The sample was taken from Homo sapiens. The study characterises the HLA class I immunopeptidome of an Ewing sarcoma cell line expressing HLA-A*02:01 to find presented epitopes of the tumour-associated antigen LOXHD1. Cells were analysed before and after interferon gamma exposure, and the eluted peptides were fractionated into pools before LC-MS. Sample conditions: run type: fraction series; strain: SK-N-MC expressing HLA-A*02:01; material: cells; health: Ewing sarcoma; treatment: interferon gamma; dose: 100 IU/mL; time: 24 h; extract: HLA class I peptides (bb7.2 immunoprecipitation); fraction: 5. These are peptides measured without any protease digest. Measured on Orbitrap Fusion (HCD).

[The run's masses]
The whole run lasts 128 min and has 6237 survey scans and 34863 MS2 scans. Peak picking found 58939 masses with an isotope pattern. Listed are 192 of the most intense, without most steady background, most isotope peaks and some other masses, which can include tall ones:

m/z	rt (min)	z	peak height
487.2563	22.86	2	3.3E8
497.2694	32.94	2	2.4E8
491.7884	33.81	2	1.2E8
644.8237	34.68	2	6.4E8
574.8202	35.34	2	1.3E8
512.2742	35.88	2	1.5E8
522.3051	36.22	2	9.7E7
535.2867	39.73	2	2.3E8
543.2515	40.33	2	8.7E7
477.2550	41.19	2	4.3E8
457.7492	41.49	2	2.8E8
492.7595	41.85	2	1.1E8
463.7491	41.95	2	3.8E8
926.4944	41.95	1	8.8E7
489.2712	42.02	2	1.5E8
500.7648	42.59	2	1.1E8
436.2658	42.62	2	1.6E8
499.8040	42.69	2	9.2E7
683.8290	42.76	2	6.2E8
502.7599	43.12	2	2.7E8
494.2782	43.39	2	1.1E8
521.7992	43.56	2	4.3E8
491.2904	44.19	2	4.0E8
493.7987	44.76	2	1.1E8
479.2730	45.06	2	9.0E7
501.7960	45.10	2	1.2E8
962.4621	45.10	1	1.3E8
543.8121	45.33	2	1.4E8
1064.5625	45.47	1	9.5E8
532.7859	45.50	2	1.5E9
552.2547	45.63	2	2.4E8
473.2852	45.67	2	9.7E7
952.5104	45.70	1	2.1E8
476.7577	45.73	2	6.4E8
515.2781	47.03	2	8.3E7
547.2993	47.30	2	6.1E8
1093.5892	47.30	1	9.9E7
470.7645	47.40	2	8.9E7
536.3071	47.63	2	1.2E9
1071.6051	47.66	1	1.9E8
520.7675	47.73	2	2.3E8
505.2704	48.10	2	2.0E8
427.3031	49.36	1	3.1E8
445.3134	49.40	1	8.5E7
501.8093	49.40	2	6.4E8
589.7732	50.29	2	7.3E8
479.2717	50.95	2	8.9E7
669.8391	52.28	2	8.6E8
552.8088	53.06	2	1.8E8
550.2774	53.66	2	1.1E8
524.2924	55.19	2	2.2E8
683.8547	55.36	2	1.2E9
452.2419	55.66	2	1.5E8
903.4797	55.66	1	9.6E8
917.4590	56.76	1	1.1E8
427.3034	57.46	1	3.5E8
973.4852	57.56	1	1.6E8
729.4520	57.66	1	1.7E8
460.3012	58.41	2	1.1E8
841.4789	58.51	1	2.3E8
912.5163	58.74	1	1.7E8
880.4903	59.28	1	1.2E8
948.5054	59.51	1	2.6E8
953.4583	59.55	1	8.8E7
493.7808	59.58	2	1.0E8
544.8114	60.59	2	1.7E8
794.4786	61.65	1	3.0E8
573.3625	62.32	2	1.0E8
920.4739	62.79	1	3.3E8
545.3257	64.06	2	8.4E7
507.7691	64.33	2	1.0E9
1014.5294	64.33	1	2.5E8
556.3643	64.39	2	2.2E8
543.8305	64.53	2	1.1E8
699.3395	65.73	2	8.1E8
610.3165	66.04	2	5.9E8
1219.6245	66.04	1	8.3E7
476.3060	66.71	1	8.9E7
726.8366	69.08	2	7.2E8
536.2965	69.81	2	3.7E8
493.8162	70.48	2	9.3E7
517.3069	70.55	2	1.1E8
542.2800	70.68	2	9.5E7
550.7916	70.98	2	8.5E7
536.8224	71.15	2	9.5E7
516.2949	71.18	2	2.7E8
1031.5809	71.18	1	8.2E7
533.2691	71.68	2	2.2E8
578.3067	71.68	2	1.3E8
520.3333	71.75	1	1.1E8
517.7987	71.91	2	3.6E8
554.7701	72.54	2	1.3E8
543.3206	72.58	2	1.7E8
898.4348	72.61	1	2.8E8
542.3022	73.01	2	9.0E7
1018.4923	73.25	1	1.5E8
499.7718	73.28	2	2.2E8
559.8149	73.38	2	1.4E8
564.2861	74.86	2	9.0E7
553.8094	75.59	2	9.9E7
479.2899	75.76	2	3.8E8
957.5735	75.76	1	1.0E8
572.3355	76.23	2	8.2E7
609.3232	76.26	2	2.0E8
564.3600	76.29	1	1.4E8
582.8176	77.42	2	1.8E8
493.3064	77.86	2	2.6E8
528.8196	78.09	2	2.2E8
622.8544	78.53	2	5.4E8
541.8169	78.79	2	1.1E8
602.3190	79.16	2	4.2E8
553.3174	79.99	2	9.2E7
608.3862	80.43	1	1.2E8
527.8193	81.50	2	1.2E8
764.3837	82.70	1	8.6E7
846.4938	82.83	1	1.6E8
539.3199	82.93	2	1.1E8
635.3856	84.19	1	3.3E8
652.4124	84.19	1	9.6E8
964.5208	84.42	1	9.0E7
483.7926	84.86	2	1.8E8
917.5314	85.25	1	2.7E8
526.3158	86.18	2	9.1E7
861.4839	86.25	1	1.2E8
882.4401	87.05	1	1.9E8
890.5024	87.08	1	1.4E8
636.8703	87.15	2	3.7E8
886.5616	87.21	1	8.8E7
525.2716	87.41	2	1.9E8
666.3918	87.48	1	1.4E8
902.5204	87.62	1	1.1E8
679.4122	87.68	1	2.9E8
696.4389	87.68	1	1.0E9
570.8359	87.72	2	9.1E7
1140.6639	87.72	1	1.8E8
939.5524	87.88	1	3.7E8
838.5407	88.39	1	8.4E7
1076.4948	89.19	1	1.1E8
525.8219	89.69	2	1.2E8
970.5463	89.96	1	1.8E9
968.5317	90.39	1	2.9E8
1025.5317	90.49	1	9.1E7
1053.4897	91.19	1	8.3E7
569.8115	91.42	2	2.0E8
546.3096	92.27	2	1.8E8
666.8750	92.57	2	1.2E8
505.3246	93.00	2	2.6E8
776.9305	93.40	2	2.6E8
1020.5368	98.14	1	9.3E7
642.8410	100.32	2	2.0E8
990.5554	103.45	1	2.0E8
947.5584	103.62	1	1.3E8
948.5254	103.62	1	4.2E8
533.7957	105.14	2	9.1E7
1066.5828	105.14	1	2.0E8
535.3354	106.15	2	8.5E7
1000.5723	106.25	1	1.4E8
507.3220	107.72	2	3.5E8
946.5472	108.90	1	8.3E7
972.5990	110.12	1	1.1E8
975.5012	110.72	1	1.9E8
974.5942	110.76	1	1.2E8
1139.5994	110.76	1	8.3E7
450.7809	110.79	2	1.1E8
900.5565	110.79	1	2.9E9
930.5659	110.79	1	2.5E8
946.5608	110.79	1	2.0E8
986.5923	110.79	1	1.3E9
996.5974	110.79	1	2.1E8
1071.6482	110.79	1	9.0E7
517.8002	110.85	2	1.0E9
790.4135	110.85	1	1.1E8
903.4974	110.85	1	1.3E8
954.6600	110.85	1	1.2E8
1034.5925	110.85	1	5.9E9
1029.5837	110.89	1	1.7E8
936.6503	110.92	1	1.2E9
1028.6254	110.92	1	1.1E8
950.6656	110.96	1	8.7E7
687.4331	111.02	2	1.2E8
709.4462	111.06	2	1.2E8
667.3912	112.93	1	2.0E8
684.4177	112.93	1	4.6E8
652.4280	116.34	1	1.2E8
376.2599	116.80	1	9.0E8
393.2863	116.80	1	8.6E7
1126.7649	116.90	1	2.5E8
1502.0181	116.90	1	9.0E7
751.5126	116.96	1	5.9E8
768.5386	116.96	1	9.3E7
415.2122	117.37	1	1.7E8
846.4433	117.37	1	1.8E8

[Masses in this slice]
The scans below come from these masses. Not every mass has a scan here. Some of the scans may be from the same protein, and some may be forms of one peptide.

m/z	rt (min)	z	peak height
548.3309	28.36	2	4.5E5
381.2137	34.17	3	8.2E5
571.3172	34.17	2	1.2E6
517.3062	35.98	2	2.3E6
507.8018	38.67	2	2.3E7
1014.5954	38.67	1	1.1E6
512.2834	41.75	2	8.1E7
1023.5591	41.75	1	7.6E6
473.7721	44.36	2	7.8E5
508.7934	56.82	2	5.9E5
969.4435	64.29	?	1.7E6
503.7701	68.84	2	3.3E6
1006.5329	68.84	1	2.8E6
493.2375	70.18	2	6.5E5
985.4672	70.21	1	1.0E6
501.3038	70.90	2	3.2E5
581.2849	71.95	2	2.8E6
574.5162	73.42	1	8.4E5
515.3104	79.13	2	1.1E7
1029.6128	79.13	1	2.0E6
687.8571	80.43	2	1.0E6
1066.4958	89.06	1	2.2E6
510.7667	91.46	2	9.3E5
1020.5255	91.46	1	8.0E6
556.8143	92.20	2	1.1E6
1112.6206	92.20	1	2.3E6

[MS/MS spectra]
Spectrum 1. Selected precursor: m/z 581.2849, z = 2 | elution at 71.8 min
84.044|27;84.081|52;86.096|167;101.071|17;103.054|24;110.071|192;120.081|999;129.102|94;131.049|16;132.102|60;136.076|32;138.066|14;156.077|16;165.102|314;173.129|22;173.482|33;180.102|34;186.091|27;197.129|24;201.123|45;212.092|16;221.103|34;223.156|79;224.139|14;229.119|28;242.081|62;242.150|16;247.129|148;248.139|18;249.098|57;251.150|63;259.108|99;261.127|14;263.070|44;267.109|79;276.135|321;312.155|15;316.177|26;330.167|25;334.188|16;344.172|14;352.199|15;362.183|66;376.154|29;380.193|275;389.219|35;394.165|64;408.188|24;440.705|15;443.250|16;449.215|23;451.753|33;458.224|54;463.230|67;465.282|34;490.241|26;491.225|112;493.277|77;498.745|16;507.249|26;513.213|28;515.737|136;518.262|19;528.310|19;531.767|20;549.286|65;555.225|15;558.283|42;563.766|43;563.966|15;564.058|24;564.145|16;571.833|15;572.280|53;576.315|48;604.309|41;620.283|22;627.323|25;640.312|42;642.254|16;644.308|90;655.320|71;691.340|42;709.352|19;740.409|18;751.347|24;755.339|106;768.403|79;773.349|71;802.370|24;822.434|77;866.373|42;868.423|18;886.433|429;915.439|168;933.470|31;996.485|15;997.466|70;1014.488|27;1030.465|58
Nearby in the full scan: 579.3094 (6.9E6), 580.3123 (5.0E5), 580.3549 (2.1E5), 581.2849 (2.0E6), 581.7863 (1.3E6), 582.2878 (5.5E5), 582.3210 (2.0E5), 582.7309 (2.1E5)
Matched peaks:
m/z 132.102: y1+ +L
m/z 247.129: y2+ +D
m/z 394.165: y3+ +M(+15.99)
m/z 507.249: y4+ +I
m/z 644.308: y5+ +H
m/z 773.349: y6+ +E
m/z 886.433: y7+ +L
m/z 1014.488: y8+ +Q
m/z 276.135: b2+ +FQ
m/z 389.219: b3+ +L
m/z 518.262: b4+ +E
m/z 655.320: b5+ +H
m/z 768.403: b6+ +I
m/z 915.439: b7+ +M(+15.99)
m/z 458.224: b7++
m/z 1030.465: b8+ +D
m/z 515.737: b8++
m/z 229.119: y2-H2O+
m/z 330.167: y3-CH4SO+
m/z 376.154: y3-H2O+
m/z 443.250: y4-CH4SO+
m/z 709.352: y6-CH4SO+
m/z 755.339: y6-H2O+
m/z 822.434: y7-CH4SO+
m/z 868.423: y7-H2O+
m/z 996.485: y8-H2O+
m/z 997.466: y8-NH3+
m/z 498.745: y8-H2O++
m/z 259.108: b2-NH3+
m/z 449.215: b7-H2O++
m/z 248.139: a2+
m/z 627.323: a5+
m/z 740.409: a6+
m/z 549.286: precursor-CH4SO++
m/z 572.280: precursor-H2O++
m/z 223.156: internal-HI-CO
m/z 242.150: internal-QL
m/z 249.098: internal-EH-H2O
m/z 251.150: internal-HI
m/z 261.127: internal-IM(+15.99)
m/z 263.070: internal-M(+15.99)D
m/z 267.109: internal-EH
m/z 362.183: internal-LEH-H2O
m/z 380.193: internal-LEH
m/z 493.277: internal-LEHI
m/z 513.213: internal-HIM(+15.99)D
m/z 84.044: E-H2O immonium
m/z 86.096: L/I immonium
m/z 101.071: Q immonium
m/z 110.071: H immonium
m/z 120.081: F immonium
Peptide call: FQLEHIM(+15.99)DL (near certain, 99%)
Source protein: Cytoplasmic dynein 1 heavy chain 1 (DYNC1H1, Q14204)

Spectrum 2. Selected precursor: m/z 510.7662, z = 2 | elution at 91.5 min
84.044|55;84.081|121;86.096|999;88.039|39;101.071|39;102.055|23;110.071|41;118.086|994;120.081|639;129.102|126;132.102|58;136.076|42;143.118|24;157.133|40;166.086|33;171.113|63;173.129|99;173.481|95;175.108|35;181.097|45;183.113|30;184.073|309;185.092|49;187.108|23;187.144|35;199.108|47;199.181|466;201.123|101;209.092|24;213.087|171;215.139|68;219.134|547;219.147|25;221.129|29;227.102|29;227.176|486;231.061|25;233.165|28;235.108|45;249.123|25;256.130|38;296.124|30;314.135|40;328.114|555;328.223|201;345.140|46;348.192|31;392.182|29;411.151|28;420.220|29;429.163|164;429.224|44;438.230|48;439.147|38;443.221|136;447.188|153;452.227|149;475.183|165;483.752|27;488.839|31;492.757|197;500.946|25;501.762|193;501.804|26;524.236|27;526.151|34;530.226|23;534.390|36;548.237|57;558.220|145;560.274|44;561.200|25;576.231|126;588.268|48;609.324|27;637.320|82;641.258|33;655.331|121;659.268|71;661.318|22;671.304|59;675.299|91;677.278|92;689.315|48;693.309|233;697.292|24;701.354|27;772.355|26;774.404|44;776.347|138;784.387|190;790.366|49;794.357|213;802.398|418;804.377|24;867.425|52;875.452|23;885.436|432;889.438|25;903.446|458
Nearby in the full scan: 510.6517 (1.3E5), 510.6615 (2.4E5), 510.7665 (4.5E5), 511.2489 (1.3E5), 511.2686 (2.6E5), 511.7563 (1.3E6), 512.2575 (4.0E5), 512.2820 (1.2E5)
Matched peaks:
m/z 118.086: y1+ +V
m/z 219.134: y2+ +T
m/z 693.309: y6+
m/z 794.357: y7+ +T
m/z 227.176: b2+ +IL
m/z 328.223: b3+ +T
m/z 655.331: b6+ +PDD
m/z 802.398: b7+ +F
m/z 903.446: b8+ +T
m/z 201.123: y2-H2O+
m/z 348.192: y3-H2O+
m/z 675.299: y6-H2O+
m/z 776.347: y7-H2O+
m/z 889.438: y8-H2O+
m/z 637.320: b6-H2O+
m/z 784.387: b7-H2O+
m/z 885.436: b8-H2O+
m/z 199.181: a2+
m/z 774.404: a7+
m/z 875.452: a8+
m/z 501.762: precursor-H2O++
m/z 171.113: internal-TP-CO
m/z 181.097: internal-TP-H2O
m/z 185.092: internal-PD-CO
m/z 187.144: internal-LT-CO
m/z 199.108: internal-TP
m/z 213.087: internal-PD
m/z 215.139: internal-LT
m/z 221.129: internal-FT-CO
m/z 231.061: internal-DD
m/z 249.123: internal-FT
m/z 296.124: internal-TPD-H2O
m/z 314.135: internal-TPD
m/z 328.114: internal-PDD
m/z 429.163: internal-TPDD
m/z 475.183: internal-PDDF
m/z 576.231: internal-PDDFT
m/z 86.096: L/I immonium
m/z 88.039: D immonium
m/z 120.081: F immonium
Peptide call: ILTPDDFTV (near certain, 99%)
Source protein: Abnormal spindle-like microcephaly-associated protein (ASPM, Q8IZT6)

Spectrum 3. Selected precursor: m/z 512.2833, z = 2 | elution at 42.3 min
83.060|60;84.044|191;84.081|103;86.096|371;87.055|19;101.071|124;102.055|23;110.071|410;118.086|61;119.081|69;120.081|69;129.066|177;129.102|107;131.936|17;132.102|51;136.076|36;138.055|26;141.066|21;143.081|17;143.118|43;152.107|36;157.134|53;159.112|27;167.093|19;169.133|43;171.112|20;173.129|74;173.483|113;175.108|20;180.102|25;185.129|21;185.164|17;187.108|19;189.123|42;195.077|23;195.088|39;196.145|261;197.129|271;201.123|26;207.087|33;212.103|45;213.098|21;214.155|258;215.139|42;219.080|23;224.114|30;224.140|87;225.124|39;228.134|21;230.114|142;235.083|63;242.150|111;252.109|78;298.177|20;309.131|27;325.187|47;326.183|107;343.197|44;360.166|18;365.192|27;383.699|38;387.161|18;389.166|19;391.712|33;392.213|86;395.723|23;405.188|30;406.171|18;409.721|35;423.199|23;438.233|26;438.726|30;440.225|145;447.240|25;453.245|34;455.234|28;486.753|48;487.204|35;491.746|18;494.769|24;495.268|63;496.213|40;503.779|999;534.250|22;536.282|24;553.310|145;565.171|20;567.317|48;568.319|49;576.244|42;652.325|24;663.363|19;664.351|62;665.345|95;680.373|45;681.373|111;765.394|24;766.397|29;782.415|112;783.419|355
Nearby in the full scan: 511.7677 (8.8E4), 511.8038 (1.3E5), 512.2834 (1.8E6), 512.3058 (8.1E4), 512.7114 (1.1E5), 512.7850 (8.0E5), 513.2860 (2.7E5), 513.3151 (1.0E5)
Matched peaks:
m/z 132.102: y1+ +L
m/z 189.123: y2+ +G
m/z 326.183: y3+ +H
m/z 440.225: y4+ +N
m/z 553.310: y5+ +I
m/z 681.373: y6+ +Q
m/z 782.415: y7+ +T
m/z 391.712: y7++
m/z 242.150: b2+ +QI
m/z 343.197: b3+ +T
m/z 171.112: y2-H2O+
m/z 423.199: y4-NH3+
m/z 212.103: y4-NH3++
m/z 536.282: y5-NH3+
m/z 765.394: y7-NH3+
m/z 224.140: b2-H2O+
m/z 225.124: b2-NH3+
m/z 325.187: b3-H2O+
m/z 453.245: b4-H2O+
m/z 567.317: b5-NH3+
m/z 680.373: b6-H2O+
m/z 101.071: a1+
m/z 214.155: a2+
m/z 167.093: internal-HG-CO
m/z 195.088: internal-HG
m/z 197.129: internal-IT-H2O
m/z 215.139: internal-IT
m/z 224.114: internal-NH-CO
m/z 228.134: internal-IN
m/z 230.114: internal-TQ
m/z 252.109: internal-NH
m/z 309.131: internal-NHG
m/z 365.192: internal-INH
m/z 84.044: Q-NH3 immonium
m/z 86.096: L/I immonium
m/z 87.055: N immonium
m/z 110.071: H immonium
Peptide call: QITQINHGL (near certain, 99%)
Source protein: Cytoplasmic dynein 1 heavy chain 1 (DYNC1H1, Q14204)

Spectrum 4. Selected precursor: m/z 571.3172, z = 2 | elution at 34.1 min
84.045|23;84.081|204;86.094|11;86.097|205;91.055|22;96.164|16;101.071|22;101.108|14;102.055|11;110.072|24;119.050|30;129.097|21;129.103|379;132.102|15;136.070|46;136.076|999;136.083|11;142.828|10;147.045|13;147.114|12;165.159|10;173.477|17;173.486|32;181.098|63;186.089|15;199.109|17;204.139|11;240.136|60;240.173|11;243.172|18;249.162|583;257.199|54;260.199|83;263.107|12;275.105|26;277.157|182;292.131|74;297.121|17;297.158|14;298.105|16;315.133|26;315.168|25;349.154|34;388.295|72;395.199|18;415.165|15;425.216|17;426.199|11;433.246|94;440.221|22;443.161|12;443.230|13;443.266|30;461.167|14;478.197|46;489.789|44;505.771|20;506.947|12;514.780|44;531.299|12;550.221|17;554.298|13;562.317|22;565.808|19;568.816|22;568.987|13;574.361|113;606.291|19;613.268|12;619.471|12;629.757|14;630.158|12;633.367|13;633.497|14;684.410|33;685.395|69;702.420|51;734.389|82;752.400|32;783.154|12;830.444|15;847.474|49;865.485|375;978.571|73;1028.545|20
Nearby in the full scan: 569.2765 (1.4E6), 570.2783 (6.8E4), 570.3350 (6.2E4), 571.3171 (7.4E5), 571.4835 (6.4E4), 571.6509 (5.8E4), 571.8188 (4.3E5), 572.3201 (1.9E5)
Matched peaks:
m/z 132.102: y1+ +L
m/z 260.199: y2+ +K
m/z 388.295: y3+ +K
m/z 574.361: y5+ +GE
m/z 702.420: y6+ +Q
m/z 865.485: y7+ +Y
m/z 433.246: y7++
m/z 978.571: y8+ +L
m/z 489.789: y8++
m/z 277.157: b2+ +YL
m/z 440.221: b3+ +Y
m/z 505.771: b8++
m/z 243.172: y2-NH3+
m/z 684.410: y6-H2O+
m/z 685.395: y6-NH3+
m/z 847.474: y7-H2O+
m/z 249.162: a2+
m/z 562.317: precursor-H2O++
m/z 186.089: internal-QG
m/z 257.199: internal-KK
m/z 292.131: internal-YQ
m/z 297.121: internal-QGE-H2O
m/z 297.158: internal-GEK-H2O
m/z 315.133: internal-QGE
m/z 315.168: internal-GEK
m/z 349.154: internal-YQG
m/z 443.230: internal-QGEK
m/z 443.266: internal-GEKK
m/z 478.197: internal-YQGE
m/z 84.045: E-H2O immonium
m/z 84.081: K-NH3 immonium
m/z 86.097: L/I immonium
m/z 101.071: Q immonium
m/z 101.108: K immonium
m/z 102.055: E immonium
m/z 136.076: Y immonium
Peptide call: YLYQGEKKL (near certain, 99%)
Source protein: Constitutive coactivator of peroxisome proliferator-activated receptor gamma (FAM120B, Q96EK7)

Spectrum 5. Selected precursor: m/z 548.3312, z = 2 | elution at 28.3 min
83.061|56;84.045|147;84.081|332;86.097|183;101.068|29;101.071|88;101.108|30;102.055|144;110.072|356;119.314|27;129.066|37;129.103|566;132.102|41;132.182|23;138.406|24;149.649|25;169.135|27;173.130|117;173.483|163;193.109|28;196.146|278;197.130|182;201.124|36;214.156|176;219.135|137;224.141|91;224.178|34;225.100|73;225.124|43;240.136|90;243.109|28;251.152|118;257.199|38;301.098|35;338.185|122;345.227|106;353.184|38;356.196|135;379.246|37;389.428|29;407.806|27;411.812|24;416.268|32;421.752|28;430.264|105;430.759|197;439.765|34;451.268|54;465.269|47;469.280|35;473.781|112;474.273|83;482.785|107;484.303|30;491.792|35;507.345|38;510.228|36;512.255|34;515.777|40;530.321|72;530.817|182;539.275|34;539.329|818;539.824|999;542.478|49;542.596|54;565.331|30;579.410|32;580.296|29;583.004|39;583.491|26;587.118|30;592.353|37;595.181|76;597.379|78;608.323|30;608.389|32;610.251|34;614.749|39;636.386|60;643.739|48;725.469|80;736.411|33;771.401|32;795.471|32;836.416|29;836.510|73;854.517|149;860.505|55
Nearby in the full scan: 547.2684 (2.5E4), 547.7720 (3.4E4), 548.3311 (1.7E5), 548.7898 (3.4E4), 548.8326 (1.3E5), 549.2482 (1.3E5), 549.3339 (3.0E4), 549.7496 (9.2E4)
Matched peaks:
m/z 132.102: y1+ +L
m/z 219.135: y2+ +S
m/z 356.196: y3+ +H
m/z 469.280: y4+ +L
m/z 597.379: y5+ +K
m/z 725.469: y6+ +K
m/z 854.517: y7+ +E
m/z 484.303: y8++ +L
m/z 482.785: b8++
m/z 201.124: y2-H2O+
m/z 338.185: y3-H2O+
m/z 451.268: y4-H2O+
m/z 836.510: y7-H2O+
m/z 224.141: b2-H2O+
m/z 225.124: b2-NH3+
m/z 353.184: b3-H2O+
m/z 860.505: b7-NH3+
m/z 430.264: b7-H2O++
m/z 430.759: b7-NH3++
m/z 473.781: b8-H2O++
m/z 474.273: b8-NH3++
m/z 101.071: a1+
m/z 214.156: a2+
m/z 539.329: precursor-H2O++
m/z 539.824: precursor-NH3++
m/z 225.100: internal-HS
m/z 251.152: internal-LH
m/z 257.199: internal-KK
m/z 379.246: internal-KLH
m/z 507.345: internal-KKLH
m/z 84.045: E-H2O immonium
m/z 84.081: K-NH3 immonium
m/z 86.097: L/I immonium
m/z 101.108: K immonium
m/z 102.055: E immonium
m/z 110.072: H immonium
Peptide call: QLEKKLHSL (near certain, 99%)
Source protein: Cytoplasmic dynein 1 heavy chain 1 (DYNC1H1, Q14204)

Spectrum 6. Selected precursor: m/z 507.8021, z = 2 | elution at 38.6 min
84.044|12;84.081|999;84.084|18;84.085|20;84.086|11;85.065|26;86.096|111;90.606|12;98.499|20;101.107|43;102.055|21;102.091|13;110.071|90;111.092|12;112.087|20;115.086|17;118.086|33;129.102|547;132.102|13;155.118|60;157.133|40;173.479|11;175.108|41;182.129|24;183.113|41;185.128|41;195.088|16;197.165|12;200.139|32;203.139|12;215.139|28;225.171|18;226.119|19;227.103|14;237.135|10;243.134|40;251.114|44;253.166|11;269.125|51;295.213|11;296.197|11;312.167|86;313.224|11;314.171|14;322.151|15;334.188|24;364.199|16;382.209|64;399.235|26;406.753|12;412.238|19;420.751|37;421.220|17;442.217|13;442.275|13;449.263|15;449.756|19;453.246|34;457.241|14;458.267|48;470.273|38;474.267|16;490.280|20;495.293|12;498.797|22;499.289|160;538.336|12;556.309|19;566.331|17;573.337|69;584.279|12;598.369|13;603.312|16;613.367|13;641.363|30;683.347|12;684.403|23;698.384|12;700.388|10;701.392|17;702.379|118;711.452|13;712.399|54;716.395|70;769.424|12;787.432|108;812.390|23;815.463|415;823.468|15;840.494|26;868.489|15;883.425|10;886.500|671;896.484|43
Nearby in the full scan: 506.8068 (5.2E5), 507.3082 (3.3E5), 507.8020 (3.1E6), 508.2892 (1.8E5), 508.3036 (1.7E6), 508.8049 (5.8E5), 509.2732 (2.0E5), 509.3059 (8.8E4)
Matched peaks:
m/z 118.086: y1+ +V
m/z 175.108: y2+ +G
m/z 573.337: y5+ +RLE
m/z 702.379: y6+ +E
m/z 815.463: y7+ +L
m/z 886.500: y8+ +A
m/z 200.139: b2+ +KA
m/z 313.224: b3+ +L
m/z 598.369: b5+ +ER
m/z 711.452: b6+ +L
m/z 840.494: b7+ +E
m/z 420.751: b7++
m/z 449.263: b8++ +G
m/z 556.309: y5-NH3+
m/z 868.489: y8-H2O+
m/z 182.129: b2-H2O+
m/z 183.113: b2-NH3+
m/z 295.213: b3-H2O+
m/z 296.197: b3-NH3+
m/z 823.468: b7-NH3+
m/z 412.238: b7-NH3++
m/z 101.107: a1+
m/z 498.797: precursor-H2O++
m/z 499.289: precursor-NH3++
m/z 314.171: internal-ALE
m/z 399.235: internal-LER
m/z 470.273: internal-ALER
m/z 84.044: E-H2O immonium
m/z 84.081: K-NH3 immonium
m/z 86.096: L/I immonium
m/z 102.055: E immonium
m/z 112.087: R-NH3 immonium
Peptide call: KALERLEGV (near certain, 99%)
Source protein: Cytoplasmic dynein 1 heavy chain 1 (DYNC1H1, Q14204)

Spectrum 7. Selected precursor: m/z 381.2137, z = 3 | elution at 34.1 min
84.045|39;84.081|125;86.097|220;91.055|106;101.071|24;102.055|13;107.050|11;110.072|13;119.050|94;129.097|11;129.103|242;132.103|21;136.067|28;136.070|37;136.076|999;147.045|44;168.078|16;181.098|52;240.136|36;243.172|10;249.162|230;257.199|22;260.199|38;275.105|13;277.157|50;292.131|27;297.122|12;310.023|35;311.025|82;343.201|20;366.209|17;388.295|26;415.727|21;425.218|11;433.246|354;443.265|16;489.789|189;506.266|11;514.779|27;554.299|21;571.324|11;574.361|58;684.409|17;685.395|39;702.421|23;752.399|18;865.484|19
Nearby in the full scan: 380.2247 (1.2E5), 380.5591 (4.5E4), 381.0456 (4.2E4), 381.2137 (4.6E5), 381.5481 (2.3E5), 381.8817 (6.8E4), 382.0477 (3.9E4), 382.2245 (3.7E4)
The same neutral mass as scan 4, in a different charge state and at about the same time. Recurring here: that scan's y1+, y2+, y3+, y5+, y6+, y7+, y7++ and y8++.
Matched peaks:
m/z 132.103: y1+ +L
m/z 260.199: y2+ +K
m/z 388.295: y3+ +K
m/z 574.361: y5+ +GE
m/z 702.421: y6+ +Q
m/z 865.484: y7+ +Y
m/z 433.246: y7++
m/z 489.789: y8++ +L
m/z 277.157: b2+ +YL
m/z 243.172: y2-NH3+
m/z 684.409: y6-H2O+
m/z 685.395: y6-NH3+
m/z 343.201: y6-NH3++
m/z 249.162: a2+
m/z 571.324: precursor++
m/z 257.199: internal-KK
m/z 292.131: internal-YQ
m/z 443.265: internal-GEKK
m/z 84.045: E-H2O immonium
m/z 84.081: K-NH3 immonium
m/z 86.097: L/I immonium
m/z 101.071: Q immonium
m/z 102.055: E immonium
m/z 136.076: Y immonium
Peptide call: YLYQGEKKL (near certain, 99%)
Source protein: Constitutive coactivator of peroxisome proliferator-activated receptor gamma (FAM120B, Q96EK7)

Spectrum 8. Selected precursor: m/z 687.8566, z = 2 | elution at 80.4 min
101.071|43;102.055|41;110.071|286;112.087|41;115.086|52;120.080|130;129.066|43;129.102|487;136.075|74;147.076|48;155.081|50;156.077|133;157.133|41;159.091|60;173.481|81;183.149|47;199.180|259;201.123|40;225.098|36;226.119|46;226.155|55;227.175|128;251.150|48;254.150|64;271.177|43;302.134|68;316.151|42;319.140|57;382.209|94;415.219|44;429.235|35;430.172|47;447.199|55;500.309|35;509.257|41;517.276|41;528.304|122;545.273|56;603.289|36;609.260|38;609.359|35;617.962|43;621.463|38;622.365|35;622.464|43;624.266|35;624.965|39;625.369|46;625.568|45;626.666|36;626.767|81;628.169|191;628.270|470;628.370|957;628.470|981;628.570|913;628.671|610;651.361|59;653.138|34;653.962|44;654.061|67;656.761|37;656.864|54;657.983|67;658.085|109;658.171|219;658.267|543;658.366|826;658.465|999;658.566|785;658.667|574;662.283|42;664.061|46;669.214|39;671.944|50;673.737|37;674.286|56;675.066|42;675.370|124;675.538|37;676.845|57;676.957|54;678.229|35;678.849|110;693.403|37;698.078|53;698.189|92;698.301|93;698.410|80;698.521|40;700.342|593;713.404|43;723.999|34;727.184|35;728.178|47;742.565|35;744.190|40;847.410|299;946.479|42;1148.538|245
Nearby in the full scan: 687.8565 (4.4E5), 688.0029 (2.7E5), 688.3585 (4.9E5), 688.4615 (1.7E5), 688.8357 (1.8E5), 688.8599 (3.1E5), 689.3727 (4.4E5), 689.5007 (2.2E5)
Matched peaks:
m/z 156.077: y1+ +H
m/z 319.140: y2+ +Y
m/z 447.199: y3+ +Q
m/z 603.289: y5+ +GV
m/z 700.342: y6+ +P
m/z 847.410: y7+ +F
m/z 946.479: y8+ +V
m/z 1148.538: y10+ +SD
m/z 227.175: b2+ +LL
m/z 429.235: b4+ +SD
m/z 528.304: b5+ +V
m/z 675.370: b6+ +F
m/z 430.172: y3-NH3+
m/z 199.180: a2+
m/z 500.309: a5+
m/z 678.849: precursor-H2O++
m/z 101.071: Q immonium
m/z 110.071: H immonium
m/z 120.080: F immonium
m/z 136.075: Y immonium
Peptide call: LLSDVFPGVQYH (near certain, 99%)
Source protein: Cytoplasmic dynein 1 heavy chain 1 (DYNC1H1, Q14204)

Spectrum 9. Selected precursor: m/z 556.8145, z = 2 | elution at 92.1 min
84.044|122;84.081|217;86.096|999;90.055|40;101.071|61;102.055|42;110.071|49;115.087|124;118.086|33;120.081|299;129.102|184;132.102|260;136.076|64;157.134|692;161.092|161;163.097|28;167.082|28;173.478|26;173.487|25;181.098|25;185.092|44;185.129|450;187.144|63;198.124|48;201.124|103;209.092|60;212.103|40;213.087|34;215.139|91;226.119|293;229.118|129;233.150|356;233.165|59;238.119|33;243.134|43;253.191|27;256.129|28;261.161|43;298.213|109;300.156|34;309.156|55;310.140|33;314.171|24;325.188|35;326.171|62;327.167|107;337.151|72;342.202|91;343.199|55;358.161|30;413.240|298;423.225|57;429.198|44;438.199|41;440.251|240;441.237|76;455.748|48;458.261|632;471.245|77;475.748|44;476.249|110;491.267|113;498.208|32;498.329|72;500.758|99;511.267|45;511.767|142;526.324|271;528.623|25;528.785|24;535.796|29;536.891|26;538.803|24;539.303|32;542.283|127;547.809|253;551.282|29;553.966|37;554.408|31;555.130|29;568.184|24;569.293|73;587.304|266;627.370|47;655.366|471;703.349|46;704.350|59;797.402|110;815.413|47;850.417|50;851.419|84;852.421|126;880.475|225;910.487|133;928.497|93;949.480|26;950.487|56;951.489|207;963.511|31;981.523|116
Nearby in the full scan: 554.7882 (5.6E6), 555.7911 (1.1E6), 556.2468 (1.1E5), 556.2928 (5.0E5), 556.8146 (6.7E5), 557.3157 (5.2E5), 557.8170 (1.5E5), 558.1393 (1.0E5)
Matched peaks:
m/z 132.102: y1+ +L
m/z 233.150: y2+ +T
m/z 458.261: y4+ +PQ
m/z 587.304: y5+ +E
m/z 815.413: y7+ +DI
m/z 928.497: y8+ +L
m/z 185.129: b2+ +AI
m/z 298.213: b3+ +L
m/z 413.240: b4+ +D
m/z 526.324: b5+ +I
m/z 655.366: b6+ +E
m/z 880.475: b8+ +PQ
m/z 981.523: b9+ +T
m/z 215.139: y2-H2O+
m/z 343.199: y3-H2O+
m/z 440.251: y4-H2O+
m/z 441.237: y4-NH3+
m/z 569.293: y5-H2O+
m/z 797.402: y7-H2O+
m/z 910.487: y8-H2O+
m/z 963.511: b9-H2O+
m/z 157.134: a2+
m/z 498.329: a5+
m/z 627.370: a6+
m/z 547.809: precursor-H2O++
m/z 198.124: internal-PQ-CO
m/z 201.124: internal-LD-CO
m/z 226.119: internal-PQ
m/z 229.118: internal-LD
m/z 243.134: internal-IE
m/z 309.156: internal-PQT-H2O
m/z 327.167: internal-PQT
m/z 342.202: internal-ILD
m/z 358.161: internal-DIE
m/z 471.245: internal-LDIE
m/z 84.044: E-H2O immonium
m/z 86.096: L/I immonium
m/z 101.071: Q immonium
m/z 102.055: E immonium
Peptide call: AILDIEPQTL (near certain, 99%)
Source protein: 55 kDa erythrocyte membrane protein (MPP1, Q00013)

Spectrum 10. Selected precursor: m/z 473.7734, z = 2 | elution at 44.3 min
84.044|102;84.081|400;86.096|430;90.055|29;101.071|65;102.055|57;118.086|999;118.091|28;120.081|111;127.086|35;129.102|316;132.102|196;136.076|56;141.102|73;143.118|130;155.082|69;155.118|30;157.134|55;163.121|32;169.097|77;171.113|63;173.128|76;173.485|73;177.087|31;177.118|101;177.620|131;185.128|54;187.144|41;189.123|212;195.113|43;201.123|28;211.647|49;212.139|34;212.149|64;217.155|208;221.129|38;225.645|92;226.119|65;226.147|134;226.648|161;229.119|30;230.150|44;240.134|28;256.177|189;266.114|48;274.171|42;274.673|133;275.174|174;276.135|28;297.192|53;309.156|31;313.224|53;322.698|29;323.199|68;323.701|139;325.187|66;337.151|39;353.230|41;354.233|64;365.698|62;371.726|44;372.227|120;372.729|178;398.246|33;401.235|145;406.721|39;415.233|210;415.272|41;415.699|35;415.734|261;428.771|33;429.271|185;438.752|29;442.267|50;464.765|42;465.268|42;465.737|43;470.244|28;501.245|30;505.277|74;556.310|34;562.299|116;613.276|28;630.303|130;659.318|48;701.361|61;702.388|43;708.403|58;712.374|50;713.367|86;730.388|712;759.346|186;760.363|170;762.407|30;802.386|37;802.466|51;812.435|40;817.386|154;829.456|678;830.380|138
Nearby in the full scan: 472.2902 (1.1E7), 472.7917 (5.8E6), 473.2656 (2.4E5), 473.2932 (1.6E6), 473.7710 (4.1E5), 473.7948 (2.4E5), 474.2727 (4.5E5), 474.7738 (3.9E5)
Matched peaks:
m/z 118.086: y1+ +V
m/z 217.155: y2+ +V
m/z 442.267: y5+ +GPA
m/z 230.150: b2+ +KT
m/z 505.277: b4+ +FQ
m/z 562.299: b5+ +G
m/z 730.388: b7+ +PA
m/z 365.698: b7++
m/z 829.456: b8+ +V
m/z 415.233: b8++
m/z 212.139: b2-H2O+
m/z 712.374: b7-H2O+
m/z 713.367: b7-NH3+
m/z 812.435: b8-NH3+
m/z 406.721: b8-NH3++
m/z 464.765: precursor-H2O++
m/z 226.119: internal-GPA
m/z 325.187: internal-GPAV
m/z 84.044: Q-NH3 immonium
m/z 84.081: K-NH3 immonium
m/z 101.071: Q immonium
m/z 120.081: F immonium
m/z 465.268: precursor-H2O++ iso1
Peptide call: KTFQGPAVV (near certain, 98%)
Source protein: LysM and putative peptidoglycan-binding domain-containing protein 4 (LYSMD4, Q5XG99)
Probable co-eluting peptide: KLADQCTGL/2 at m/z 474.74, with y1+ 132.102, y2+ 189.123, b3+ 313.224, b5+ 556.310, b6+ 659.318, b7+ 760.363, b8+ 817.386

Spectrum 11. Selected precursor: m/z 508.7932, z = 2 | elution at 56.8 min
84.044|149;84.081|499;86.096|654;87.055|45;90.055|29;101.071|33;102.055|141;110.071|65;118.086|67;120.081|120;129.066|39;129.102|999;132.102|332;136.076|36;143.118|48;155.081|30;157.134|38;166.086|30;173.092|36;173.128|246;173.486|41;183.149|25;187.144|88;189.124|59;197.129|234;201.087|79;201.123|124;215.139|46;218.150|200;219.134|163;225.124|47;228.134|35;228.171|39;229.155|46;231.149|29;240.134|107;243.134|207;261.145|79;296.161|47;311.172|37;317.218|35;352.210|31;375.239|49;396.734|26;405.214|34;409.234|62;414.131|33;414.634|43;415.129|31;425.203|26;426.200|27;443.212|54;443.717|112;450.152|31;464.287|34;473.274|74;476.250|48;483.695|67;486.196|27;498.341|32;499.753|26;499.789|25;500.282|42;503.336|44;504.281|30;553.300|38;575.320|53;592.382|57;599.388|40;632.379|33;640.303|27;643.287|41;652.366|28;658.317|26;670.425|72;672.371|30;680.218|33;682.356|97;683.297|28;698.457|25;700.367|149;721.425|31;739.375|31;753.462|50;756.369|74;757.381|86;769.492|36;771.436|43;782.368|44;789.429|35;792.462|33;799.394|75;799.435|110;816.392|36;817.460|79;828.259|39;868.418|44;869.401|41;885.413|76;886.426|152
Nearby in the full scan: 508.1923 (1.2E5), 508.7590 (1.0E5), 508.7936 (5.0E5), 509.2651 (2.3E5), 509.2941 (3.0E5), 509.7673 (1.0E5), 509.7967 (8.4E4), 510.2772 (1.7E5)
Matched peaks:
m/z 90.055: y1+ +A
m/z 218.150: y2+ +K
m/z 317.218: y3+ +V
m/z 464.287: y4+ +F
m/z 592.382: y5+ +K
m/z 721.425: y6+ +E
m/z 792.462: y7+ +A
m/z 396.734: y7++
m/z 225.124: b2+ +(-17.03)-QL
m/z 296.161: b3+ +A
m/z 425.203: b4+ +E
m/z 553.300: b5+ +K
m/z 700.367: b6+ +F
m/z 799.435: b7+ +V
m/z 201.123: y2-NH3+
m/z 352.210: y6-H2O++
m/z 682.356: b6-H2O+
m/z 84.044: a1+
m/z 197.129: a2+
m/z 672.371: a6+
m/z 771.436: a7+
m/z 499.789: precursor-H2O++
m/z 500.282: precursor-NH3++
m/z 375.239: internal-KFV
m/z 405.214: internal-EKF
m/z 476.250: internal-AEKF
m/z 503.336: internal-KFVK
m/z 504.281: internal-EKFV
m/z 84.081: K-NH3 immonium
m/z 86.096: L/I immonium
m/z 101.071: Q immonium
m/z 102.055: E immonium
m/z 120.081: F immonium
Peptide call: (-17.03)-QLAEKFVKA (near certain, 99%)
Source protein: Cap-specific mRNA (nucleoside-2'-O-)-methyltransferase 1 (CMTR1, Q8N1G2)

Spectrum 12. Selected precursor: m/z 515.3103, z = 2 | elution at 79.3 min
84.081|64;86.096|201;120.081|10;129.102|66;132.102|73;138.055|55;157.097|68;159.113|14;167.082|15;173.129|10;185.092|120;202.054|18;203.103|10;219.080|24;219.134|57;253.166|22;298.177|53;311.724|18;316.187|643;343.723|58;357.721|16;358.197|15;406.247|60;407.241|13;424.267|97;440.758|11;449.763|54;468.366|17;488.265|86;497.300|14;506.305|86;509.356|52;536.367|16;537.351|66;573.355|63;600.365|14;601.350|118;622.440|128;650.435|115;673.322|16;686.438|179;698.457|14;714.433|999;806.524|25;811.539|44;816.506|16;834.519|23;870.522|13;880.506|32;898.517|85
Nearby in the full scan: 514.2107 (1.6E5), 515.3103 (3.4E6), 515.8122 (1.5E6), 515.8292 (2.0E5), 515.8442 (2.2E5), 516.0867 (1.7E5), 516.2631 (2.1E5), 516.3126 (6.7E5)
Matched peaks:
m/z 132.102: y1+ +L
m/z 219.134: y2+ +S
m/z 316.187: y3+ +P
m/z 698.457: y6+ +RLI
m/z 811.539: y7+ +L
m/z 219.080: b2+ +AM(+15.99)
m/z 488.265: b4+ +LR
m/z 601.350: b5+ +L
m/z 714.433: b6+ +I
m/z 357.721: b6++
m/z 406.247: b7++ +P
m/z 898.517: b8+ +S
m/z 449.763: b8++
m/z 298.177: y3-H2O+
m/z 424.267: b4-CH4SO+
m/z 537.351: b5-CH4SO+
m/z 650.435: b6-CH4SO+
m/z 834.519: b8-CH4SO+
m/z 880.506: b8-H2O+
m/z 440.758: b8-H2O++
m/z 573.355: a5+
m/z 686.438: a6+
m/z 870.522: a8+
m/z 506.305: precursor-H2O++
m/z 157.097: internal-PS-CO
m/z 167.082: internal-PS-H2O
m/z 185.092: internal-PS
m/z 86.096: L/I immonium
Peptide call: AM(+15.99)LRLIPSL (near certain, 99%)
Source protein: Cytoplasmic dynein 1 heavy chain 1 (DYNC1H1, Q14204)

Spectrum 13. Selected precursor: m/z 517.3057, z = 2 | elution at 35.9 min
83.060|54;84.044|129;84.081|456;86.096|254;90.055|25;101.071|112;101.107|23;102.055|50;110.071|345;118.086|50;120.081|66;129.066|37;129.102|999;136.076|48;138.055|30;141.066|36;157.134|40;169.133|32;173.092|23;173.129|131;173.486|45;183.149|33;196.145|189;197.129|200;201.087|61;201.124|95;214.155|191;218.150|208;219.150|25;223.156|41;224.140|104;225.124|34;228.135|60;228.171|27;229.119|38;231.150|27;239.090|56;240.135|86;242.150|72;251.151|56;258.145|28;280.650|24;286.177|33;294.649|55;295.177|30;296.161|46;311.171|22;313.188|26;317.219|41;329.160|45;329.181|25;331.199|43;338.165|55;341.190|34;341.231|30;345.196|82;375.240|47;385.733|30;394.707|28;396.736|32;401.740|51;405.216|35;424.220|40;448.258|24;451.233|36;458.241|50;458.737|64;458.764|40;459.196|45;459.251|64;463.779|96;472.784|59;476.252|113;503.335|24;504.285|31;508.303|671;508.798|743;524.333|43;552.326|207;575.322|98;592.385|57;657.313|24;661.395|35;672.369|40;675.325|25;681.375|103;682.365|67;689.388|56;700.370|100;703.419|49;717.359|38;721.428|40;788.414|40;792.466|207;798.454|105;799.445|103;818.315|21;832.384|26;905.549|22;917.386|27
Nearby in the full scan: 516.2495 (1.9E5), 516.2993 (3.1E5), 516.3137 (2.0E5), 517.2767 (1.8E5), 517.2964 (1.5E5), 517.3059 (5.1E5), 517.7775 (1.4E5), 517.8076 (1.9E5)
Against scan 11, this peptide measures about 17.02 Da heavier. Recurring here: scan 11's y1+, y2+, y3+, y5+, y6+, y7+ and y7++. Moved by the same mass: that scan's b2+ to 242.150, b3+ to 313.188.
Matched peaks:
m/z 90.055: y1+ +A
m/z 218.150: y2+ +K
m/z 317.219: y3+ +V
m/z 592.385: y5+ +KF
m/z 721.428: y6+ +E
m/z 792.466: y7+ +A
m/z 396.736: y7++
m/z 905.549: y8+ +L
m/z 242.150: b2+ +QL
m/z 313.188: b3+ +A
m/z 472.784: b8++
m/z 201.124: y2-NH3+
m/z 703.419: y6-H2O+
m/z 224.140: b2-H2O+
m/z 225.124: b2-NH3+
m/z 295.177: b3-H2O+
m/z 296.161: b3-NH3+
m/z 424.220: b4-H2O+
m/z 700.370: b6-NH3+
m/z 798.454: b7-H2O+
m/z 799.445: b7-NH3+
m/z 463.779: b8-H2O++
m/z 101.071: a1+
m/z 214.155: a2+
m/z 508.303: precursor-H2O++
m/z 508.798: precursor-NH3++
m/z 173.092: internal-AE-CO
m/z 201.087: internal-AE
m/z 228.171: internal-VK
m/z 240.135: internal-EK-H2O
m/z 258.145: internal-EK
m/z 311.171: internal-AEK-H2O
m/z 329.181: internal-AEK
m/z 375.240: internal-KFV
m/z 405.216: internal-EKF
m/z 476.252: internal-AEKF
m/z 503.335: internal-KFVK
m/z 504.285: internal-EKFV
m/z 84.044: E-H2O immonium
m/z 84.081: K-NH3 immonium
m/z 86.096: L/I immonium
m/z 101.107: K immonium
m/z 102.055: E immonium
m/z 120.081: F immonium
Peptide call: QLAEKFVKA (near certain, 99%)
Source protein: Cap-specific mRNA (nucleoside-2'-O-)-methyltransferase 1 (CMTR1, Q8N1G2)

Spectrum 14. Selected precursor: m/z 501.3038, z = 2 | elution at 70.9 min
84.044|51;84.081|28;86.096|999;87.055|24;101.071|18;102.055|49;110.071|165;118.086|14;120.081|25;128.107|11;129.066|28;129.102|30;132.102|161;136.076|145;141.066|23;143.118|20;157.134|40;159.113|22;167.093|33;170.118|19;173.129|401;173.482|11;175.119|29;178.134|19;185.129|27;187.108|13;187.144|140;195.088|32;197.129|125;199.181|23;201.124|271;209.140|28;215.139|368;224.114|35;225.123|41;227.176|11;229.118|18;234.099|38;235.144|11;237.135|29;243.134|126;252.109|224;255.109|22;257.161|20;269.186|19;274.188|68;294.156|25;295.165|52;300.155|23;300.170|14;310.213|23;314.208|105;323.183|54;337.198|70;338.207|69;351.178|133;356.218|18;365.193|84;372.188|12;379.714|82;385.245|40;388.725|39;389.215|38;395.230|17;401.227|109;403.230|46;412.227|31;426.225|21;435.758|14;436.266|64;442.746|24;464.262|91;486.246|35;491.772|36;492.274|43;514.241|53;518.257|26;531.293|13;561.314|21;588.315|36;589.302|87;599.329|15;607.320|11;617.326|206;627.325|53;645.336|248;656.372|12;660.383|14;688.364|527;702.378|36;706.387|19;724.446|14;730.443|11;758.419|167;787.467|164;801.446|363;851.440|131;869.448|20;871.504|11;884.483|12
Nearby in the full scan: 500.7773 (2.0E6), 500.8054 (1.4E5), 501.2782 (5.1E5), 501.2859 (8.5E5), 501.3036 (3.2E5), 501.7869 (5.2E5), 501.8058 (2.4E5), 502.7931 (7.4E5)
Matched peaks: no assignments
Peptide call: unidentified

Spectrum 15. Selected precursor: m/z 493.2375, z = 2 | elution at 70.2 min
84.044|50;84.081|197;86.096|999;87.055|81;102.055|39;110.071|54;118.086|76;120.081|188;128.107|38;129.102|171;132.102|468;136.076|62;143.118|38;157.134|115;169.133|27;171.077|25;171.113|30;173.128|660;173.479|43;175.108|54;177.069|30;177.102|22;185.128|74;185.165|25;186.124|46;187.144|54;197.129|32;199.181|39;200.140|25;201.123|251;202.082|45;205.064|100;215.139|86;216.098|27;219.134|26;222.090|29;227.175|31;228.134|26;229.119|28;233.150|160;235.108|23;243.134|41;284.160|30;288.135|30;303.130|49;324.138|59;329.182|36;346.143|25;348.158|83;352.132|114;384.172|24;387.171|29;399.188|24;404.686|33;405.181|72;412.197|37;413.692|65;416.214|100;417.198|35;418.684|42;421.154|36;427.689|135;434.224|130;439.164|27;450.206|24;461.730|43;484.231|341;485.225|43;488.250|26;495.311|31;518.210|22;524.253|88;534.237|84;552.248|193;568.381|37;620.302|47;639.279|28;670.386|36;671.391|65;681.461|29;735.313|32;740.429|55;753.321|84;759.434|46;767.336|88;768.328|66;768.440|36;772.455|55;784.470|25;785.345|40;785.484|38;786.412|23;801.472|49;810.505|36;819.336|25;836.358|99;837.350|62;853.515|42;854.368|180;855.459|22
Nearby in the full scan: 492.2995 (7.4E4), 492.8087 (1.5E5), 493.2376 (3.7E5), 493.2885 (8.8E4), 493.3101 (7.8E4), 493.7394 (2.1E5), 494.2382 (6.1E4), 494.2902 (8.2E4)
Matched peaks:
m/z 132.102: y1+ +L
m/z 233.150: y2+ +T
m/z 434.224: y4+ +SN
m/z 785.345: y7+ +M(+15.99)GF
m/z 201.123: b2+ +SI
m/z 348.158: b3+ +M(+15.99)
m/z 405.181: b4+ +G
m/z 552.248: b5+ +F
m/z 639.279: b6+ +S
m/z 753.321: b7+ +N
m/z 854.368: b8+ +T
m/z 215.139: y2-H2O+
m/z 329.182: y3-H2O+
m/z 416.214: y4-H2O+
m/z 417.198: y4-NH3+
m/z 620.302: y6-H2O+
m/z 767.336: y7-H2O+
m/z 768.328: y7-NH3+
m/z 284.160: b3-CH4SO+
m/z 387.171: b4-H2O+
m/z 488.250: b5-CH4SO+
m/z 534.237: b5-H2O+
m/z 735.313: b7-H2O+
m/z 836.358: b8-H2O+
m/z 837.350: b8-NH3+
m/z 173.128: a2+
m/z 524.253: a5+
m/z 484.231: precursor-H2O++
m/z 177.069: internal-M(+15.99)G-CO
m/z 202.082: internal-SN
m/z 205.064: internal-M(+15.99)G
m/z 216.098: internal-NT
m/z 235.108: internal-FS
m/z 303.130: internal-SNT
m/z 352.132: internal-M(+15.99)GF
m/z 439.164: internal-M(+15.99)GFS
m/z 86.096: L/I immonium
m/z 87.055: N immonium
m/z 120.081: F immonium
Peptide call: SIM(+15.99)GFSNTL (near certain, 99%)
Source protein: Tripartite motif-containing protein 66 (TRIM66, O15016)

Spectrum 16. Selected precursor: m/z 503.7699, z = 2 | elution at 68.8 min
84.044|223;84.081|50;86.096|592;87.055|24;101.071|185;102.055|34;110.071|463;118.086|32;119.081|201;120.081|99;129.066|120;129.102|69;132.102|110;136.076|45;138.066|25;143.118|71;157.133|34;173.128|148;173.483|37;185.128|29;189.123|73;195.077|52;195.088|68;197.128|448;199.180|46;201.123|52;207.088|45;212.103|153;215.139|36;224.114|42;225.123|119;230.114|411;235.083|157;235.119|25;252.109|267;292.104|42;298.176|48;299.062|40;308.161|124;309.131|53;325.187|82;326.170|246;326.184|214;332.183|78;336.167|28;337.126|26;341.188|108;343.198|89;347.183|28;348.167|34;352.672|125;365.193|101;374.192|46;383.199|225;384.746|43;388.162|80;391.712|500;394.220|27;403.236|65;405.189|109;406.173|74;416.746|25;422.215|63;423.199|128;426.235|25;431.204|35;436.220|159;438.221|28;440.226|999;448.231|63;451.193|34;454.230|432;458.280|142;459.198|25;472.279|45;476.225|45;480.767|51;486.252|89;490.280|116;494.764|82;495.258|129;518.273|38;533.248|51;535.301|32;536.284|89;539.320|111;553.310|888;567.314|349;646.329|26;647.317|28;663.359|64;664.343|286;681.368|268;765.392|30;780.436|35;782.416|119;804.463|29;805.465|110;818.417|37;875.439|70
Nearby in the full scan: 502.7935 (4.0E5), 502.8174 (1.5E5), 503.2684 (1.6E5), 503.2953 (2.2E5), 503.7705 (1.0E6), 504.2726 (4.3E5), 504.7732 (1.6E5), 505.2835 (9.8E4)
Relative to scan 3, the neutral mass is about 17.03 Da lighter. Recurring here: that scan's y1+, y2+, y3+, y4+, y5+, y7+ and y7++. Shifted by that mass: scan 3's b2+ to 225.123, b3+ to 326.170.
Matched peaks:
m/z 132.102: y1+ +L
m/z 189.123: y2+ +G
m/z 326.184: y3+ +H
m/z 440.226: y4+ +N
m/z 553.310: y5+ +I
m/z 341.188: y6++ +Q
m/z 782.416: y7+ +T
m/z 391.712: y7++
m/z 225.123: b2+ +(-17.03)-QI
m/z 326.170: b3+ +T
m/z 454.230: b4+ +Q
m/z 567.314: b5+ +I
m/z 818.417: b7+ +NH
m/z 875.439: b8+ +G
m/z 438.221: b8++
m/z 422.215: y4-H2O+
m/z 423.199: y4-NH3+
m/z 212.103: y4-NH3++
m/z 536.284: y5-NH3+
m/z 765.392: y7-NH3+
m/z 383.199: y7-NH3++
m/z 308.161: b3-H2O+
m/z 436.220: b4-H2O+
m/z 84.044: a1+
m/z 197.128: a2+
m/z 298.176: a3+
m/z 426.235: a4+
m/z 539.320: a5+
m/z 494.764: precursor-H2O++
m/z 495.258: precursor-NH3++
m/z 195.088: internal-HG
m/z 215.139: internal-IT
m/z 224.114: internal-NH-CO
m/z 230.114: internal-TQ
m/z 252.109: internal-NH
m/z 309.131: internal-NHG
m/z 325.187: internal-ITQ-H2O
m/z 343.198: internal-ITQ
m/z 365.193: internal-INH
m/z 86.096: L/I immonium
m/z 87.055: N immonium
m/z 101.071: Q immonium
m/z 110.071: H immonium
Peptide call: (-17.03)-QITQINHGL (near certain, 99%)
Source protein: Cytoplasmic dynein 1 heavy chain 1 (DYNC1H1, Q14204)

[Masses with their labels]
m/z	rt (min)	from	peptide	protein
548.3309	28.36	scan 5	QLEKKLHSL	DYNC1H1
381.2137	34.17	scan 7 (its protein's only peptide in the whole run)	YLYQGEKKL	FAM120B (rests on one peptide)
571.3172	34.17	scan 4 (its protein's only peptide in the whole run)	YLYQGEKKL	FAM120B (rests on one peptide)
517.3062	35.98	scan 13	QLAEKFVKA	CMTR1
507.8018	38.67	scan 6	KALERLEGV	DYNC1H1
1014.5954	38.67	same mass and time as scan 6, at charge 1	KALERLEGV	DYNC1H1
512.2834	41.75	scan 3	QITQINHGL	DYNC1H1
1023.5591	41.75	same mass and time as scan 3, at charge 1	QITQINHGL	DYNC1H1
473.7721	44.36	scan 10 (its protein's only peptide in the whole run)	KTFQGPAVV	LYSMD4 (rests on one peptide)
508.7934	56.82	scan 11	(-17.03)-QLAEKFVKA	CMTR1
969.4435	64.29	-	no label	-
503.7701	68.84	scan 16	(-17.03)-QITQINHGL	DYNC1H1
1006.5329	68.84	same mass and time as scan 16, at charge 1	(-17.03)-QITQINHGL	DYNC1H1
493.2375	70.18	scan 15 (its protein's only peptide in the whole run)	SIM(+15.99)GFSNTL	TRIM66 (rests on one peptide)
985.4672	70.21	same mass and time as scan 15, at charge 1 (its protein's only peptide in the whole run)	SIM(+15.99)GFSNTL	TRIM66 (rests on one peptide)
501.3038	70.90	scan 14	no label	-
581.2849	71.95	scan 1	FQLEHIM(+15.99)DL	DYNC1H1
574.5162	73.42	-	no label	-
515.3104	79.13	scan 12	AM(+15.99)LRLIPSL	DYNC1H1
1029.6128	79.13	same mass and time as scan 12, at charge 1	AM(+15.99)LRLIPSL	DYNC1H1
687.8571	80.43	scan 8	LLSDVFPGVQYH	DYNC1H1
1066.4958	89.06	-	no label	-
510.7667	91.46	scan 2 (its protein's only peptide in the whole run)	ILTPDDFTV	ASPM (rests on one peptide)
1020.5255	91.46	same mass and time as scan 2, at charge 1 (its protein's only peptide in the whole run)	ILTPDDFTV	ASPM (rests on one peptide)
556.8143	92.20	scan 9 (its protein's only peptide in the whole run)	AILDIEPQTL	MPP1 (rests on one peptide)
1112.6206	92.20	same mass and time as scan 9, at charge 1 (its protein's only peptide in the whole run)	AILDIEPQTL	MPP1 (rests on one peptide)

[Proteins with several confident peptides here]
- Scans 1, 3, 5, 6, 8, 12 and 16: 6 peptides of Cytoplasmic dynein 1 heavy chain 1 (DYNC1H1, Q14204). These scans cover residues 2160-2171, 2212-2220, 2239-2247, 2441-2449, 2754-2762 and 4108-4116 of its 4646 residues.